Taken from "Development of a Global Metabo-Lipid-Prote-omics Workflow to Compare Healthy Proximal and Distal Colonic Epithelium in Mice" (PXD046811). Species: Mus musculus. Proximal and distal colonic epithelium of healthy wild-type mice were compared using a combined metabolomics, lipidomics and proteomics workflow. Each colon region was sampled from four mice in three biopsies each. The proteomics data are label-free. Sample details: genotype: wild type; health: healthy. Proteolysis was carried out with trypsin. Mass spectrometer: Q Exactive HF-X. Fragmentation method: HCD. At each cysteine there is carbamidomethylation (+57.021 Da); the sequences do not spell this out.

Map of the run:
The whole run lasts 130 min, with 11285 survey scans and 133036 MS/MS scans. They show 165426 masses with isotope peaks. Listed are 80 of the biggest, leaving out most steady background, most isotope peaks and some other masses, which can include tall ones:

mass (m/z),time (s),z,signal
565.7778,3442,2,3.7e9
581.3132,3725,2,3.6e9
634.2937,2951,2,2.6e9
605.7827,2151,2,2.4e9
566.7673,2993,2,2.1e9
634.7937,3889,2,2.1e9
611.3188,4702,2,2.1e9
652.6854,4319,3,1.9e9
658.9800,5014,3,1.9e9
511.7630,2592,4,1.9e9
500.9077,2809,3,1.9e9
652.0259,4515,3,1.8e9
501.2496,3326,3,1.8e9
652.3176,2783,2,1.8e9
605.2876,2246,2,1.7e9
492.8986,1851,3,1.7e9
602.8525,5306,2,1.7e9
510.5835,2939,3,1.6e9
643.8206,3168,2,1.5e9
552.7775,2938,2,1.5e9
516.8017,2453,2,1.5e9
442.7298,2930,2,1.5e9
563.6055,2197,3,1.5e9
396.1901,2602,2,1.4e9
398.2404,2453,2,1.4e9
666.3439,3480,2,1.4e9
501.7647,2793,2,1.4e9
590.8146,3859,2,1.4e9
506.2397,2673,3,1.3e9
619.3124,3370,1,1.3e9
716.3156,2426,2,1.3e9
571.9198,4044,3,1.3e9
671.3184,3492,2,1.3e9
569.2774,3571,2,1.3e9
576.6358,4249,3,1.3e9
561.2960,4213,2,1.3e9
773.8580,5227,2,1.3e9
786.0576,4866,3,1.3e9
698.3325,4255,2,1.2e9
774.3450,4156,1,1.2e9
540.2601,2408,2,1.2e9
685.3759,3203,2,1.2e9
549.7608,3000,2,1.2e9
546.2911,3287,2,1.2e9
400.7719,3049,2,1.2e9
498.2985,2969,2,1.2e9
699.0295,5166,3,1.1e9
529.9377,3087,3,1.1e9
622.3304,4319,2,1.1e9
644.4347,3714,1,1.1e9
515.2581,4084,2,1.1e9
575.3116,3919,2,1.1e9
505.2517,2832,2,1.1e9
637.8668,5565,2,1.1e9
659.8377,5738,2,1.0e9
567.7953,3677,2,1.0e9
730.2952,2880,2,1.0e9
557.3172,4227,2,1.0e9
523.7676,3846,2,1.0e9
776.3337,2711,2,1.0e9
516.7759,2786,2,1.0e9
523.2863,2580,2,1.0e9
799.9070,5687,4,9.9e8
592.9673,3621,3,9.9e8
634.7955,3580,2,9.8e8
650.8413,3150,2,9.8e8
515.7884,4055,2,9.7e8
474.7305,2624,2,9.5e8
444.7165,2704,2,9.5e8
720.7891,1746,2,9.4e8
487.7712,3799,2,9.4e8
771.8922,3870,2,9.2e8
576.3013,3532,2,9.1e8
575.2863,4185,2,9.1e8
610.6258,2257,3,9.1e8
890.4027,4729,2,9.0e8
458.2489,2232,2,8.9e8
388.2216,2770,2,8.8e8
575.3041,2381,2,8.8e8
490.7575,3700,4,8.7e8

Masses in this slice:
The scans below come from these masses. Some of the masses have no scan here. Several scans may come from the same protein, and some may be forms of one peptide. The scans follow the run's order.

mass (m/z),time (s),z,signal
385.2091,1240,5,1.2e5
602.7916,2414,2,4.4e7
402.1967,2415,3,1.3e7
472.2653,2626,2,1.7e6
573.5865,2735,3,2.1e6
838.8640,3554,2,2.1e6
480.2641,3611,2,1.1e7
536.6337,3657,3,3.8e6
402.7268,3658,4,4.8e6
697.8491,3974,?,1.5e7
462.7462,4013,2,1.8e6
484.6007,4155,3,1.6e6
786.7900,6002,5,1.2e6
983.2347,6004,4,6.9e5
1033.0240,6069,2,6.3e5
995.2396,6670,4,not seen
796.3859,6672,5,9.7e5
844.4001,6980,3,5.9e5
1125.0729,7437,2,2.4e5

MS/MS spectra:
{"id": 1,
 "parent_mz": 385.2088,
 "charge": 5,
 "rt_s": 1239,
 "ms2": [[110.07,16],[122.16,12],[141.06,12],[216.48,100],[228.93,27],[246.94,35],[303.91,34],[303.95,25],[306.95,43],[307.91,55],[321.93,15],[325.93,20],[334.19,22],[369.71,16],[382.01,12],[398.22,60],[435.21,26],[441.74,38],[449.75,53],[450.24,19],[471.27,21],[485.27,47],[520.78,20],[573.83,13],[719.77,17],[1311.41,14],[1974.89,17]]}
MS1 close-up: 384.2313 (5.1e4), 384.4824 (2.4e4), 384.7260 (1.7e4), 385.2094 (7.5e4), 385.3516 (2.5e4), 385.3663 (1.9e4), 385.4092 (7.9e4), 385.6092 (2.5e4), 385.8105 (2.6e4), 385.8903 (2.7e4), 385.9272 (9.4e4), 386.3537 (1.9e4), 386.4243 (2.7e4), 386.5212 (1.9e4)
Leading candidate: YYITIIDAPGHRDFIK
Certainty: 60%
Other possibilities: n/a
Fragment annotation: 110.07 [imm. H], 485.27 [y8^2+], 520.78 [y9^2+]

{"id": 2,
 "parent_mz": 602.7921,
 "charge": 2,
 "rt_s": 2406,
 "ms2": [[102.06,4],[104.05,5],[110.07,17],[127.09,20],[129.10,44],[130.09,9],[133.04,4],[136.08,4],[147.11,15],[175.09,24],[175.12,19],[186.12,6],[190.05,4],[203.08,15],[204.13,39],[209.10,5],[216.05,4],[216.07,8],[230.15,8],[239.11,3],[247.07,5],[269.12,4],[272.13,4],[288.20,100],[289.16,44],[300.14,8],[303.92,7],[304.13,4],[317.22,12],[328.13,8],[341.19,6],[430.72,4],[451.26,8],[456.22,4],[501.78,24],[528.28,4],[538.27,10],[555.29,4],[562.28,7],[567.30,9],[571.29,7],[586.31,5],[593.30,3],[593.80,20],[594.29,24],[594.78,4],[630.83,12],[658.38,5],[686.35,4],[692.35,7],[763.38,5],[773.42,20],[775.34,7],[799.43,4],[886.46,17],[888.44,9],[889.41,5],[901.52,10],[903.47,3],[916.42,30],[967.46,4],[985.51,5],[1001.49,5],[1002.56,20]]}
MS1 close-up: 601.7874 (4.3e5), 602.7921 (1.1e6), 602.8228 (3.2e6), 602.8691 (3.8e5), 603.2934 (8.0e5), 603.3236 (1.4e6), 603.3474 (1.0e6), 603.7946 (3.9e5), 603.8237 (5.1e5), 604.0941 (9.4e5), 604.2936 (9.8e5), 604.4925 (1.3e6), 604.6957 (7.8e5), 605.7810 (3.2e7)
Leading candidate: ERLELCDNR
Certainty: 99%
Other possibilities: n/a
Fragment annotation: 102.06 [a1], 133.04 [imm. C(cam)], 175.12 [y1], 269.12 [b2-NH3], 272.13 [y2-NH3], 289.16 [y2], 528.28 [b4], 538.27 [y8^2+], 916.42 [b7]
Probable second peptide in the scan: AMTKDNNLLGK, charge 2, m/z 602.82; its peaks: 147.11 [y1], 203.08 [b2], 204.13 [y2], 304.13 [b3], 317.22 [y3], 773.42 [y7], 775.34 [b7], 1002.56 [y9]

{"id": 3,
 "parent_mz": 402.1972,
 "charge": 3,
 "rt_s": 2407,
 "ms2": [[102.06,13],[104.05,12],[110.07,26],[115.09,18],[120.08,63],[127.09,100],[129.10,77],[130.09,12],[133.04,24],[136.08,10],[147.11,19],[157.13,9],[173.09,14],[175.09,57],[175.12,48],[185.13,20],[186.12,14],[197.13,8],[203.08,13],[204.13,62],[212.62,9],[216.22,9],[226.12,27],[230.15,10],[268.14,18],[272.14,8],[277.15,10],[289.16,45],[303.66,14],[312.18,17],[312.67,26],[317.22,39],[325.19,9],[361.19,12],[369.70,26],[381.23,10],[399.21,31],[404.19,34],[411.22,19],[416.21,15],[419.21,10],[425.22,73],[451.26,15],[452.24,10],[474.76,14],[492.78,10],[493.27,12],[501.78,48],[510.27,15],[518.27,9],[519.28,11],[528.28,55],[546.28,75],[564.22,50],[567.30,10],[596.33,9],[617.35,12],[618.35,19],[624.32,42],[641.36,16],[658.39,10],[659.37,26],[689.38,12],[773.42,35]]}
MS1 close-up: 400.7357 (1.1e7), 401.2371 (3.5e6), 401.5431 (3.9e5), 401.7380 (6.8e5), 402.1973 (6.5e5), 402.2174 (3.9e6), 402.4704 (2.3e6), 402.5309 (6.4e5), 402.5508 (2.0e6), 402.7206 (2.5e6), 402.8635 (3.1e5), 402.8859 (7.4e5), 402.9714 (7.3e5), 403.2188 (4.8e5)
The same neutral mass as scan 2, at another charge and at about the same time. The peaks in common include that scan's b4, y1 and y2.
Leading candidate: ERLELCDNR
Certainty: 99%
Other possibilities: n/a
Fragment annotation: 102.06 [a1], 133.04 [imm. C(cam)], 175.12 [y1], 268.14 [b2-H2O], 272.14 [y2-NH3], 289.16 [y2], 312.18 [b5-H2O^2+], 381.23 [b3-H2O], 404.19 [y3], 510.27 [b4-H2O], 528.28 [b4], 564.22 [y4], 641.36 [b5]

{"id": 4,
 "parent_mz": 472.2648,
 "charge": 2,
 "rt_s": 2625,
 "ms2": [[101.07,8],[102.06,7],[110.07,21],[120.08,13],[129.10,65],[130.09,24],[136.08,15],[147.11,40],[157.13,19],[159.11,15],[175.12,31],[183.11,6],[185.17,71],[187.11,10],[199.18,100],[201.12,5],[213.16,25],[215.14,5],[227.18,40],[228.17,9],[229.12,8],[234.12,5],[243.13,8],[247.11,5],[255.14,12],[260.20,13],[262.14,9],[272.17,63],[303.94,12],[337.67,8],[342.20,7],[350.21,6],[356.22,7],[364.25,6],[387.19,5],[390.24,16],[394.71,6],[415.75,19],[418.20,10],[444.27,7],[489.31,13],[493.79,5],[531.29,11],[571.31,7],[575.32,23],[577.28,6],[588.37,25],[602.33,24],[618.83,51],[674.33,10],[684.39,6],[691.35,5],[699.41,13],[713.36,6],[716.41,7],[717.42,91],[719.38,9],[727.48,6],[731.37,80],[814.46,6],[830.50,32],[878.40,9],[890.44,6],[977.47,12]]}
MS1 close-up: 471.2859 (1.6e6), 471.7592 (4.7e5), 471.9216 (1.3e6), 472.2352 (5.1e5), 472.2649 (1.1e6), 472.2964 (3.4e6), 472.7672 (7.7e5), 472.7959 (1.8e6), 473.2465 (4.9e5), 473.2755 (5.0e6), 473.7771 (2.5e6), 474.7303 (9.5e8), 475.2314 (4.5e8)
Leading candidate: LVEAIQDR
Certainty: 99%
Other possibilities: n/a
Fragment annotation: 101.07 [imm. Q], 102.06 [imm. E], 175.12 [y1], 185.17 [a2], 213.16 [b2], 342.20 [b3], 418.20 [y3], 531.29 [y4], 602.33 [y5], 713.36 [y6-H2O], 731.37 [y6]

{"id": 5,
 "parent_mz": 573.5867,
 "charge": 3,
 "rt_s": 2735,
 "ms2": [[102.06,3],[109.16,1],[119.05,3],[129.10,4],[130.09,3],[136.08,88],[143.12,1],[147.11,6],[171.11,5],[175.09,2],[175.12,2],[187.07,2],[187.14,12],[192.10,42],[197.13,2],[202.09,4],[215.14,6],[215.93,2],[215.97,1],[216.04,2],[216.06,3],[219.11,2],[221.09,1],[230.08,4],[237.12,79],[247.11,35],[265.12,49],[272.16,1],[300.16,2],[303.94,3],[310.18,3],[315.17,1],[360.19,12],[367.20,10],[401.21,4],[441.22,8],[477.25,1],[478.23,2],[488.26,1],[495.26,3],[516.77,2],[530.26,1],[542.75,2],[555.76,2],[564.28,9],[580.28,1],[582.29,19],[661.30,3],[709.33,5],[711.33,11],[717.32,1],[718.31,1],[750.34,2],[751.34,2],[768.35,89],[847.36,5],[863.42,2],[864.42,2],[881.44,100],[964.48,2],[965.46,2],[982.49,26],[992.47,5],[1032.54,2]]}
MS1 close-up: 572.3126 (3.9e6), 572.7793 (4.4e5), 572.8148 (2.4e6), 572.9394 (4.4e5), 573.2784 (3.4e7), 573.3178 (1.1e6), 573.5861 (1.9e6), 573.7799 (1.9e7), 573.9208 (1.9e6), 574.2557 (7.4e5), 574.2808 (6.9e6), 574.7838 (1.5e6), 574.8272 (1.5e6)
Leading candidate: HAIGSNEYGEMEPER
Certainty: 99%
Other possibilities: n/a
Fragment annotation: 102.06 [imm. E], 136.08 [imm. Y], 175.12 [y1], 192.10 [y3-H2O^2+], 401.21 [y3], 530.26 [y4], 580.28 [b6], 661.30 [y5], 709.33 [b7], 847.36 [y7]
Probable second peptide in the scan: YTLGESQGYK, charge 2, m/z 573.28; its peaks: 147.11 [y1], 265.12 [b2], 310.18 [y2], 367.20 [y3], 495.26 [y4], 582.29 [y5], 711.33 [y6], 768.35 [y7], 881.44 [y8], 982.49 [y9]

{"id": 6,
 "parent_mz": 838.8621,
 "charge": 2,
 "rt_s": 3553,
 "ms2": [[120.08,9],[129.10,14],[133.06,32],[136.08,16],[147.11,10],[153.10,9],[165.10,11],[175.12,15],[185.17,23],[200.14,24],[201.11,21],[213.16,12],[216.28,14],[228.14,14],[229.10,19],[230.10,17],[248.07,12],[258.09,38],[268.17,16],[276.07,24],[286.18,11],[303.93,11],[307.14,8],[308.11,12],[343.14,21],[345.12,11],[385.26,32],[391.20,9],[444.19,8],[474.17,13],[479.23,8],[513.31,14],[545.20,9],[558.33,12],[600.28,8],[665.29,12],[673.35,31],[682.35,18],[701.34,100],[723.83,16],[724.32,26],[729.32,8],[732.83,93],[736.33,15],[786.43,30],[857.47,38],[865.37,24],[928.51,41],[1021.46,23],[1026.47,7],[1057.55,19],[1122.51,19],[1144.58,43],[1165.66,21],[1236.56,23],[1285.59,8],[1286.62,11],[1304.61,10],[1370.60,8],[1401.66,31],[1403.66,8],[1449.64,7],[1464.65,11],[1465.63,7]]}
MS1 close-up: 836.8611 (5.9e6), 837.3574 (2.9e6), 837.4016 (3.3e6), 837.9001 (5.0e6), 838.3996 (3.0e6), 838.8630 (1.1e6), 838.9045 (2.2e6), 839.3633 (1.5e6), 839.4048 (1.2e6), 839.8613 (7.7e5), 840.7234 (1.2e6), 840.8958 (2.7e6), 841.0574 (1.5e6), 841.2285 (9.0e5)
Leading candidate: DCPCSEAALCQPIR
Certainty: 99%
Other possibilities: n/a
Fragment annotation: 175.12 [y1], 248.07 [a2], 276.07 [b2], 345.12 [a3], 385.26 [y3], 474.17 [PCSE internal], 513.31 [y4], 545.20 [PCSEA internal], 673.35 [y5], 701.34 [y12^2+], 786.43 [y6], 857.47 [y7], 928.51 [y8], 1057.55 [y9], 1144.58 [y10], 1304.61 [y11], 1401.66 [y12]

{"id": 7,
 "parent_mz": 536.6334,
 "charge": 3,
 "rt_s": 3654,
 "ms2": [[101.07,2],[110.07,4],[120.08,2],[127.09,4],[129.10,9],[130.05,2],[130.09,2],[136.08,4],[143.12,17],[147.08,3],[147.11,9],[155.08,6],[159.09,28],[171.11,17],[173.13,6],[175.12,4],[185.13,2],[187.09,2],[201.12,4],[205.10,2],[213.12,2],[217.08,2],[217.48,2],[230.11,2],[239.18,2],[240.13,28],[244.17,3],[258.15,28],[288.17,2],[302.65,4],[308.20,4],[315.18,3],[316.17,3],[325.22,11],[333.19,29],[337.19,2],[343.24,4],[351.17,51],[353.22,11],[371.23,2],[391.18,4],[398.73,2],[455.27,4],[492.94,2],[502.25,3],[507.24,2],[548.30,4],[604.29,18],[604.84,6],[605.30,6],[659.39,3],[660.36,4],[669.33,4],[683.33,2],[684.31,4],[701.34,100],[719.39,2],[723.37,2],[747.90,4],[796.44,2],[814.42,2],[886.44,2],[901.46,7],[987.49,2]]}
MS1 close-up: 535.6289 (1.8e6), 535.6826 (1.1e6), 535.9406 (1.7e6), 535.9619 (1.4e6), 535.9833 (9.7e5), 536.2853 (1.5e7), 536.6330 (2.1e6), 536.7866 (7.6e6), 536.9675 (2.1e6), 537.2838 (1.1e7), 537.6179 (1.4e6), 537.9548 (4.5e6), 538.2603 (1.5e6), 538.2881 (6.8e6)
Leading candidate: LGTQLADLHLENKR
Certainty: 90%
Other possibilities: n/a
Fragment annotation: 101.07 [imm. Q], 110.07 [imm. H], 143.12 [a2], 171.11 [b2], 175.12 [y1], 244.17 [a3], 398.73 [y6^2+], 455.27 [y7^2+], 548.30 [y9^2+], 604.84 [y10^2+], 659.39 [y5], 660.36 [y11-NH3^2+], 719.39 [y12^2+], 747.90 [y13^2+], 796.44 [y6]
Probable second peptide in the scan: GLSLPPACTR, charge 2, m/z 536.29; its peaks: 258.15 [b3], 371.23 [b4], 507.24 [y4], 604.29 [y5], 701.34 [y6], 814.42 [y7], 901.46 [y8]

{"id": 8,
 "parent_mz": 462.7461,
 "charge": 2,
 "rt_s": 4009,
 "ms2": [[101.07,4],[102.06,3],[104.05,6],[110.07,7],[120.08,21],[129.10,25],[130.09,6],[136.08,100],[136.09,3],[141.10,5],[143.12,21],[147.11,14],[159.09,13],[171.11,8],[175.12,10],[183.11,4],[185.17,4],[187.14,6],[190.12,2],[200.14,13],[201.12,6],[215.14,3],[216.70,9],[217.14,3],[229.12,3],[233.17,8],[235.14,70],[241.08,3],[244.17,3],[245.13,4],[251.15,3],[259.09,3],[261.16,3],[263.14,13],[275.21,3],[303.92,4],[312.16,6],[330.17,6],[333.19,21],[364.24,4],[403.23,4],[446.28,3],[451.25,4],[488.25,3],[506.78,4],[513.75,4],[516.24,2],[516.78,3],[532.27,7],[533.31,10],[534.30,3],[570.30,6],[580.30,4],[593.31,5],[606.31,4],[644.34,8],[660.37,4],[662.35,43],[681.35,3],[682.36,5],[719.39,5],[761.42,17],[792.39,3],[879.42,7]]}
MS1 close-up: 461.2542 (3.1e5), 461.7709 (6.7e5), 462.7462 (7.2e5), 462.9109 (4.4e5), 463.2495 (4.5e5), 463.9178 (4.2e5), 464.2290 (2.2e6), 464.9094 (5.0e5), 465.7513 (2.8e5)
Leading candidate: YVESLWK
Certainty: 99%
Other possibilities: n/a
Fragment annotation: 102.06 [imm. E], 129.10 [y1-H2O], 130.09 [y1-NH3], 136.08 [imm. Y], 147.11 [y1], 159.09 [imm. W], 183.11 [SL-H2O internal], 201.12 [SL internal], 229.12 [VE internal], 235.14 [a2], 245.13 [b2-H2O], 263.14 [b2], 312.16 [ESL-H2O internal], 330.17 [ESL internal], 333.19 [y2], 446.28 [y3], 516.24 [ESLW internal], 533.31 [y4], 644.34 [y5-H2O], 662.35 [y5], 761.42 [y6]

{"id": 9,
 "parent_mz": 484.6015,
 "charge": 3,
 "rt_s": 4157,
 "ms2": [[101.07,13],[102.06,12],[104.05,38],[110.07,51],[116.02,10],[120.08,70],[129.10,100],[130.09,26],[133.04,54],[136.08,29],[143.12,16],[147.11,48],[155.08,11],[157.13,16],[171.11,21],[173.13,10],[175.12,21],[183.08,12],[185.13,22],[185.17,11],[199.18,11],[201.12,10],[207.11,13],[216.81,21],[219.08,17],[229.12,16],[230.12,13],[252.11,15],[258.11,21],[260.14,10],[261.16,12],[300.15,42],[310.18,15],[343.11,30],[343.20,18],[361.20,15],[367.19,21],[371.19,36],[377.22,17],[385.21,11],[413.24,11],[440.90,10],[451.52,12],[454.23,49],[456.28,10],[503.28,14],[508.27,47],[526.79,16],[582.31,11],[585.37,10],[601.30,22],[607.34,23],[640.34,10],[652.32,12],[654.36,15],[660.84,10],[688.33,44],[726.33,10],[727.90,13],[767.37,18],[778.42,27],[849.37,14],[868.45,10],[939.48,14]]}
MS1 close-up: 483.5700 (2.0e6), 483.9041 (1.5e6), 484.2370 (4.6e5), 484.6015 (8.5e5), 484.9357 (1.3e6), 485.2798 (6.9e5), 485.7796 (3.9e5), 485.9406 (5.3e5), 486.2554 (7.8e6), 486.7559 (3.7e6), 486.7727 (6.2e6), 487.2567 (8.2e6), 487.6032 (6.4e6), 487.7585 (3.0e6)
Relative to scan 7, this peptide measures about 156.10 Da lighter. Recurring here: scan 7's b2. Shifted by that mass, divided by the ion's charge: scan 7's y5 to 503.28 (y4 here), y6 to 640.34 (y5 here), y7^2+ to 377.22 (y6^2+ here), y10^2+ to 526.79 (y9^2+ here).
Leading candidate: LGTQLADLHLENK
Certainty: 99%
Other possibilities: n/a
Fragment annotation: 101.07 [imm. Q], 102.06 [imm. E], 110.07 [imm. H], 129.10 [y1-H2O], 130.09 [y1-NH3], 143.12 [a2], 147.11 [y1], 171.11 [b2], 261.16 [y2], 377.22 [y6^2+], 503.28 [y4], 526.79 [y9^2+], 582.31 [y10-NH3^2+], 640.34 [y5], 660.84 [y12-H2O^2+], 868.45 [y7], 939.48 [y8]
Probable second peptide in the scan: MKVELCSFSGYK, charge 3, m/z 483.57; its peaks: 260.14 [b2], 310.18 [y2], 367.19 [y3], 454.23 [y4], 601.30 [y5], 688.33 [y6]

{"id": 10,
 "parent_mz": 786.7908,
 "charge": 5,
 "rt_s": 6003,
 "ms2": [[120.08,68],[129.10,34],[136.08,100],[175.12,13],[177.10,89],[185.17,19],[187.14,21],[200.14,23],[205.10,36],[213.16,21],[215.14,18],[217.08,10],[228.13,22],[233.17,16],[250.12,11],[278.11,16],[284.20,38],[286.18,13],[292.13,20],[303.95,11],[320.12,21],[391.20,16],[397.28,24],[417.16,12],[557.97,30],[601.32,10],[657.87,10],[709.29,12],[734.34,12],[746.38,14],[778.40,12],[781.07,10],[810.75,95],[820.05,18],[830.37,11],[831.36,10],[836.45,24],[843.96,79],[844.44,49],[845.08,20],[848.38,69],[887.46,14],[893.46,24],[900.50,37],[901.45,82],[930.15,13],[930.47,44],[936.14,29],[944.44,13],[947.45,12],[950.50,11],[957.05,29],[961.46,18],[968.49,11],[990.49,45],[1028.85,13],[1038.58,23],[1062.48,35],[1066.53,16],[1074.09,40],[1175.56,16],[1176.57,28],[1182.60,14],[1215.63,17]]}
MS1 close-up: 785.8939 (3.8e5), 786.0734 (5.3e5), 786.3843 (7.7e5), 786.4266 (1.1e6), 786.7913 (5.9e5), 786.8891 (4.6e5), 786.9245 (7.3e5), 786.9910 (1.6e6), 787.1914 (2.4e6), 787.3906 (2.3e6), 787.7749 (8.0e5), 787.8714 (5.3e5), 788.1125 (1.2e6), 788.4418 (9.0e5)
Leading candidate: GFDTEALNIYQFTPPHYYTPPYLTAKPEVTYHR
Certainty: 99%
Other possibilities: n/a
Fragment annotation: 120.08 [imm. F], 136.08 [imm. Y], 175.12 [y1], 177.10 [a2], 187.14 [LT-CO internal], 200.14 [AK internal], 205.10 [b2], 215.14 [LT internal], 217.08 [DT internal], 228.13 [LN internal], 286.18 [LTA internal], 292.13 [a3], 320.12 [b3], 391.20 [NIY internal], 417.16 [DTEA internal], 557.97 [y14^3+], 601.32 [y10^2+], 657.87 [y11^2+], 734.34 [b7], 778.40 [y19^3+], 810.75 [y20^3+], 830.37 [b8-H2O], 831.36 [b8-NH3], 836.45 [y14^2+], 844.44 [y21^3+], 848.38 [b8], 893.46 [y22^3+], 901.45 [y7], 936.14 [y23^3+], 944.44 [b9-NH3], 961.46 [b9], 990.49 [y24^3+], 1215.63 [y20^2+]
Probable second peptide in the scan: VLALLDVPDMTQEK, charge 2, m/z 786.43; its peaks: 213.16 [b2], 284.20 [b3], 397.28 [b4], 947.45 [y8], 1062.48 [y9], 1175.56 [y10]

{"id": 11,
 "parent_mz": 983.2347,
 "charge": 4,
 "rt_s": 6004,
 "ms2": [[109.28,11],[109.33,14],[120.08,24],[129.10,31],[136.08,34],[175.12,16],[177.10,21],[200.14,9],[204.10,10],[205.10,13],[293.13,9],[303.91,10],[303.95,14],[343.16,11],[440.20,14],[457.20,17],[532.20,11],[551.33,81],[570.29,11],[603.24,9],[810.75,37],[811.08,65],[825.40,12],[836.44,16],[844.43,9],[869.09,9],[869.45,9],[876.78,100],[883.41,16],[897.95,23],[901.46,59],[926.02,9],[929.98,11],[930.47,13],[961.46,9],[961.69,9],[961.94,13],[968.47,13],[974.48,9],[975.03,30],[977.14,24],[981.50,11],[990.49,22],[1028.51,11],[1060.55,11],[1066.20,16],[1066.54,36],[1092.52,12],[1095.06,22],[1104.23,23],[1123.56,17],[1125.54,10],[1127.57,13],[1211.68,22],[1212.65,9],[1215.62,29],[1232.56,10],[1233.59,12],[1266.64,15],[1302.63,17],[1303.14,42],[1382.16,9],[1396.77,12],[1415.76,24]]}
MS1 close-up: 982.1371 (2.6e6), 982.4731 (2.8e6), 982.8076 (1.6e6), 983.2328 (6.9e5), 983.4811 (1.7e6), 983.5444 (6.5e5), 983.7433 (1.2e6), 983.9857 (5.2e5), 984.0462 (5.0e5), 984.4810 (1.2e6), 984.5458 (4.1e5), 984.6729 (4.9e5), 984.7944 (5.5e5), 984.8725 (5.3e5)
Same neutral mass as scan 10, in a different charge state and at about the same time. The peaks in common include scan 10's b9, y1, y7, y14^2+, y20^2+, y20^3+, y21^3+ and y24^3+.
Leading candidate: GFDTEALNIYQFTPPHYYTPPYLTAKPEVTYHR
Certainty: 90%
Other possibilities: n/a
Fragment annotation: 120.08 [imm. F], 136.08 [imm. Y], 175.12 [y1], 177.10 [a2], 205.10 [b2], 532.20 [b5-H2O], 603.24 [b6-H2O], 810.75 [y20^3+], 811.08 [y20^3+ 13C], 836.44 [y14^2+], 844.43 [y21^3+], 901.46 [y7], 961.46 [b9], 990.49 [y24^3+], 1066.20 [y26^3+], 1127.57 [y28^3+], 1215.62 [y20^2+]

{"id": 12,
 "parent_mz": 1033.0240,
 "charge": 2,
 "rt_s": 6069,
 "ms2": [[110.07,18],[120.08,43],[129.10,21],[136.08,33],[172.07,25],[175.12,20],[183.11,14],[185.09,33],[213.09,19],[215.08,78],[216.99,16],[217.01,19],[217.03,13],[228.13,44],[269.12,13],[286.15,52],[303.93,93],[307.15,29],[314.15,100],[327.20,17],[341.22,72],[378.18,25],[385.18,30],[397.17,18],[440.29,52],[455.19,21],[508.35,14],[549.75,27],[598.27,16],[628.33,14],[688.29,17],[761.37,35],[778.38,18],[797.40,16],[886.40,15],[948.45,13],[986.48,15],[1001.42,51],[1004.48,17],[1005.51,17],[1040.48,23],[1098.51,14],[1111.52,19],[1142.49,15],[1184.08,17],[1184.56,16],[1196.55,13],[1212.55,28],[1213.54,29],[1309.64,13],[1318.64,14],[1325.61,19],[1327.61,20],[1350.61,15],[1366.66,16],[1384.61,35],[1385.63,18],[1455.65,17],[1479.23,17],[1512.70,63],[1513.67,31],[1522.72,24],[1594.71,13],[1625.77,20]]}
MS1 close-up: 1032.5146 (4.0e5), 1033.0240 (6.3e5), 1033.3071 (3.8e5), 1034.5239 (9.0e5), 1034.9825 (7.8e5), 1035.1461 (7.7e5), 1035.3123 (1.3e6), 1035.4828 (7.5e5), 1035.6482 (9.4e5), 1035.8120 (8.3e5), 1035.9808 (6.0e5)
Leading candidate: GAVIVLGAGDTAFDCATSALR
Certainty: 99%
Other possibilities: n/a
Fragment annotation: 120.08 [imm. F], 175.12 [y1], 228.13 [b3], 341.22 [b4], 440.29 [b5], 598.27 [y11-NH3^2+], 761.37 [y7-NH3], 778.38 [y7], 1040.48 [y9], 1111.52 [y10], 1212.55 [y11], 1327.61 [y12], 1384.61 [y13], 1455.65 [y14], 1512.70 [y15], 1625.77 [y16]

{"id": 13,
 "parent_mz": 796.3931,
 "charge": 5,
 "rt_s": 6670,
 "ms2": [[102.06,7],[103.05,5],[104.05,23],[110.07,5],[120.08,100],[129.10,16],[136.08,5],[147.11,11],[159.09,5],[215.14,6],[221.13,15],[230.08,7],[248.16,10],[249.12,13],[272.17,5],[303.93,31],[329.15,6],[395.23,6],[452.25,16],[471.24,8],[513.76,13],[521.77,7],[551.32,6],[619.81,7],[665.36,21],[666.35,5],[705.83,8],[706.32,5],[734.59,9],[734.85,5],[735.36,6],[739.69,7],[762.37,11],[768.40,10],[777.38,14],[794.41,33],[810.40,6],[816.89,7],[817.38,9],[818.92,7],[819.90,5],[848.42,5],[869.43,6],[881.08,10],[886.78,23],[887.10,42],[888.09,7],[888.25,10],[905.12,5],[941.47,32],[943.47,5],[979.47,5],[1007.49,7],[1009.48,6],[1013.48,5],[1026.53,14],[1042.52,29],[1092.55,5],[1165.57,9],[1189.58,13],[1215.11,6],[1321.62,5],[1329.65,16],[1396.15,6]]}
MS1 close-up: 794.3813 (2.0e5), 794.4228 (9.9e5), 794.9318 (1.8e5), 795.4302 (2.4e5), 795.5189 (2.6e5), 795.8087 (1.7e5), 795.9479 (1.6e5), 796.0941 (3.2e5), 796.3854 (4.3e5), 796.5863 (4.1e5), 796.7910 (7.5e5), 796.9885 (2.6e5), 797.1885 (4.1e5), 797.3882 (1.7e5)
Leading candidate: KKPDLADGSNPDGDLLQEHWLVNDMFTFENVGFTK
Certainty: 90%
Other possibilities: n/a
Fragment annotation: 102.06 [imm. E], 104.05 [imm. M], 110.07 [imm. H], 120.08 [imm. F], 129.10 [b2^2+], 147.11 [y1], 159.09 [imm. W], 221.13 [FT-CO internal], 230.08 [ND internal], 248.16 [y2], 249.12 [FT internal], 329.15 [VND internal], 395.23 [y3], 452.25 [y4], 471.24 [y8^2+], 513.76 [b10^2+], 521.77 [y9^2+], 551.32 [y5], 619.81 [b12^2+], 665.36 [y6], 705.83 [b14^2+], 739.69 [b20^3+], 762.37 [b15^2+], 777.38 [b21^3+], 794.41 [y7], 810.40 [b22^3+], 818.92 [b16^2+], 848.42 [b23^3+], 886.78 [b24^3+], 887.10 [b24^3+ 13C], 941.47 [y8], 979.47 [b26^3+], 1007.49 [b19-NH3^2+], 1009.48 [b10-NH3], 1026.53 [b10], 1042.52 [y9], 1165.57 [b21^2+], 1189.58 [y10], 1215.11 [b22^2+], 1329.65 [b24^2+]

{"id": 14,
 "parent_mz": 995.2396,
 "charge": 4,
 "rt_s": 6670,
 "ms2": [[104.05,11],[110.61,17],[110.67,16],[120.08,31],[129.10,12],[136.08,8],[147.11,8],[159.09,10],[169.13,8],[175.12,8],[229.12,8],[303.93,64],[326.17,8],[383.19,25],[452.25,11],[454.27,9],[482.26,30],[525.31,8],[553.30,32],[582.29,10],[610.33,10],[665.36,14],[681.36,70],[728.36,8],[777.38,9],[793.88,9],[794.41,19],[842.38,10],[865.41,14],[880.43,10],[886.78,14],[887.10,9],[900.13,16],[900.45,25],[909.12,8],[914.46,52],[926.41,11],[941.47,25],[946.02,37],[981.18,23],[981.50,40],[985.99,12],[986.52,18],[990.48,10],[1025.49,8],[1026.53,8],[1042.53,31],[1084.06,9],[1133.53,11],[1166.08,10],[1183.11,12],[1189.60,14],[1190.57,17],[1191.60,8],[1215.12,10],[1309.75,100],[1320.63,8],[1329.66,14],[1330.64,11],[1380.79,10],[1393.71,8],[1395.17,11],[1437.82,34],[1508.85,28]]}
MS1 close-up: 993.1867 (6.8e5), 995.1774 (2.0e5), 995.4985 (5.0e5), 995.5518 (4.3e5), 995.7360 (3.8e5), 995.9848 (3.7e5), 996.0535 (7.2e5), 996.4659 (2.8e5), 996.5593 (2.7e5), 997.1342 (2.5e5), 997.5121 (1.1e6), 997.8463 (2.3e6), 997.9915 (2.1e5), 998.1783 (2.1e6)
The same neutral mass as scan 13, in a different charge state and at about the same time. Shared peaks include scan 13's b24^3+, y1, y4, y6, y7, y8, y9 and y10.
Leading candidate: KKPDLADGSNPDGDLLQEHWLVNDMFTFENVGFTK
Certainty: 90%
Other possibilities: n/a
Fragment annotation: 104.05 [imm. M], 120.08 [imm. F], 129.10 [b2^2+], 147.11 [y1], 159.09 [imm. W], 452.25 [y4], 454.27 [KPDL internal], 553.30 [b11-H2O^2+], 665.36 [y6], 777.38 [b21^3+], 794.41 [y7], 886.78 [b24^3+], 941.47 [y8], 1025.49 [y9-NH3], 1026.53 [b10], 1042.53 [y9], 1189.60 [y10], 1215.12 [b22^2+], 1320.63 [y11], 1329.66 [b24^2+], 1395.17 [b25^2+]
Probable second peptide in the scan: VPEGVAGAPNEAALLALIER, charge 2, m/z 995.55; its peaks: 175.12 [y1], 326.17 [b3], 383.19 [b4], 482.26 [b5], 610.33 [b7], 681.36 [b8], 1309.75 [y12], 1380.79 [y13], 1437.82 [y14], 1508.85 [y15]

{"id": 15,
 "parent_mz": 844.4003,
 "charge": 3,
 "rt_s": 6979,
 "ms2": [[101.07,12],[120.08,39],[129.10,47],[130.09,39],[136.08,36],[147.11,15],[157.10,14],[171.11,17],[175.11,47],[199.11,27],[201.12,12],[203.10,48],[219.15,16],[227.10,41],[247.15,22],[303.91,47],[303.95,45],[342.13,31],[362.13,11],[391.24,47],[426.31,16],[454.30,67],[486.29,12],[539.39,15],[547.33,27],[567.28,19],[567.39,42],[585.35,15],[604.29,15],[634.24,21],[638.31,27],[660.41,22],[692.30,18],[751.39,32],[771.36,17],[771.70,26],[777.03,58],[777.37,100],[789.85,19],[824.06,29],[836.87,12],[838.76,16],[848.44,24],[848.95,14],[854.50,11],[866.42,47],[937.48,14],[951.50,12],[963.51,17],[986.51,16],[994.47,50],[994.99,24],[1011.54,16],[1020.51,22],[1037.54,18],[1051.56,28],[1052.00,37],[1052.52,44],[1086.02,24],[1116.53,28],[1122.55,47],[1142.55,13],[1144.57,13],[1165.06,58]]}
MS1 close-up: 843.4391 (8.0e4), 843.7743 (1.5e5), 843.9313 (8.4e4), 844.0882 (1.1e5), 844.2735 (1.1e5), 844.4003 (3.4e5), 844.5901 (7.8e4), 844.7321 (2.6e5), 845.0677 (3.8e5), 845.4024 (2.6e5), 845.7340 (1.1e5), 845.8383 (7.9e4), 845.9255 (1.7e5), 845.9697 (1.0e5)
Leading candidate: TTPEDYEKLGFQGAQDLANMFR
Certainty: 90%
Other possibilities: n/a
Fragment annotation: 101.07 [imm. Q], 120.08 [imm. F], 136.08 [imm. Y], 175.11 [a2], 203.10 [b2], 342.13 [PED internal], 567.28 [y4], 634.24 [PEDYE internal], 638.31 [y5], 751.39 [y6], 777.03 [y20^3+], 777.37 [y20^3+ 13C], 848.44 [y15^2+], 866.42 [y7], 994.47 [y8], 1052.00 [y18^2+], 1116.53 [y19^2+], 1122.55 [y10], 1165.06 [y20^2+]

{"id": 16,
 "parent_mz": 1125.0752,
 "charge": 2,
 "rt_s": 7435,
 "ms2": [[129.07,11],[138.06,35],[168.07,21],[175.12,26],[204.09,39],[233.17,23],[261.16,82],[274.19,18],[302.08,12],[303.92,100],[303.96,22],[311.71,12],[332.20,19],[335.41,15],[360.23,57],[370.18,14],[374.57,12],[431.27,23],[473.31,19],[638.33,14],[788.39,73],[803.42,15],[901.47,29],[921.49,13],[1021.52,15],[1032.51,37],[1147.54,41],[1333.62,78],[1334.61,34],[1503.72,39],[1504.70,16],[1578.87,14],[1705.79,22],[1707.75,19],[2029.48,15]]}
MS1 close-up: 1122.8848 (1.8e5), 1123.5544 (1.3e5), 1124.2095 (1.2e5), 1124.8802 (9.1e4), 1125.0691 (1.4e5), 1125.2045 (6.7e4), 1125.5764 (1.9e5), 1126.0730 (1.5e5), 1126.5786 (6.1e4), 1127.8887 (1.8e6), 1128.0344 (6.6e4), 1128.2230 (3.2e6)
Leading candidate: FLVLASDGLWDMLGNEDVVR
Certainty: 90%
Other possibilities: n/a
Fragment annotation: 175.12 [y1], 233.17 [a2], 261.16 [b2], 274.19 [y2], 360.23 [b3], 473.31 [b4], 788.39 [y7], 803.42 [b8], 901.47 [y8], 1032.51 [y9], 1147.54 [y10], 1333.62 [y11], 1503.72 [y13], 1705.79 [y15]

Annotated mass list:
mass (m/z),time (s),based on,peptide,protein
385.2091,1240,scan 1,YYITIIDAPGHRDFIK (uncertain),"Eef1a2, if the peptide is right"
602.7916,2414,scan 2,ERLELCDNR,Uqcrh
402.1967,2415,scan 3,ERLELCDNR,Uqcrh
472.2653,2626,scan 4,LVEAIQDR,Vdr
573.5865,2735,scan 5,HAIGSNEYGEMEPER,Pdp2
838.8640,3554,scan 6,DCPCSEAALCQPIR,Ctbs
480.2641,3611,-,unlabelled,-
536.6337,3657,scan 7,LGTQLADLHLENKR,Fn3krp
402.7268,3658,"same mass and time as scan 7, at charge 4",LGTQLADLHLENKR,Fn3krp
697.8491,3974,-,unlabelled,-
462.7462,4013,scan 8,YVESLWK,Pla2g4a
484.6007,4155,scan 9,LGTQLADLHLENK,Fn3krp
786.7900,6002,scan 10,GFDTEALNIYQFTPPHYYTPPYLTAKPEVTYHR,Pdp2
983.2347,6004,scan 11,GFDTEALNIYQFTPPHYYTPPYLTAKPEVTYHR,Pdp2
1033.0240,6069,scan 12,GAVIVLGAGDTAFDCATSALR,Dpyd
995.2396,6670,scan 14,KKPDLADGSNPDGDLLQEHWLVNDMFTFENVGFTK,Rabif
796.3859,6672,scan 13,KKPDLADGSNPDGDLLQEHWLVNDMFTFENVGFTK,Rabif
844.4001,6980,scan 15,TTPEDYEKLGFQGAQDLANMFR,Nmral1
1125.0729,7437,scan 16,FLVLASDGLWDMLGNEDVVR,Pdp2

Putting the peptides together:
- Scans 5, 10, 11 and 16: 3 peptides of [Pyruvate dehydrogenase [acetyl-transferring]]-phosphatase 2, mitochondrial (Pdp2, Q504M2). These scans cover residues 370-402, 409-428 and 480-494 of its 532 residues.
- Scans 7 and 9: 2 peptides of Ketosamine-3-kinase (Fn3krp, Q8K274). These scans cover residues 103-116 of its 309 residues.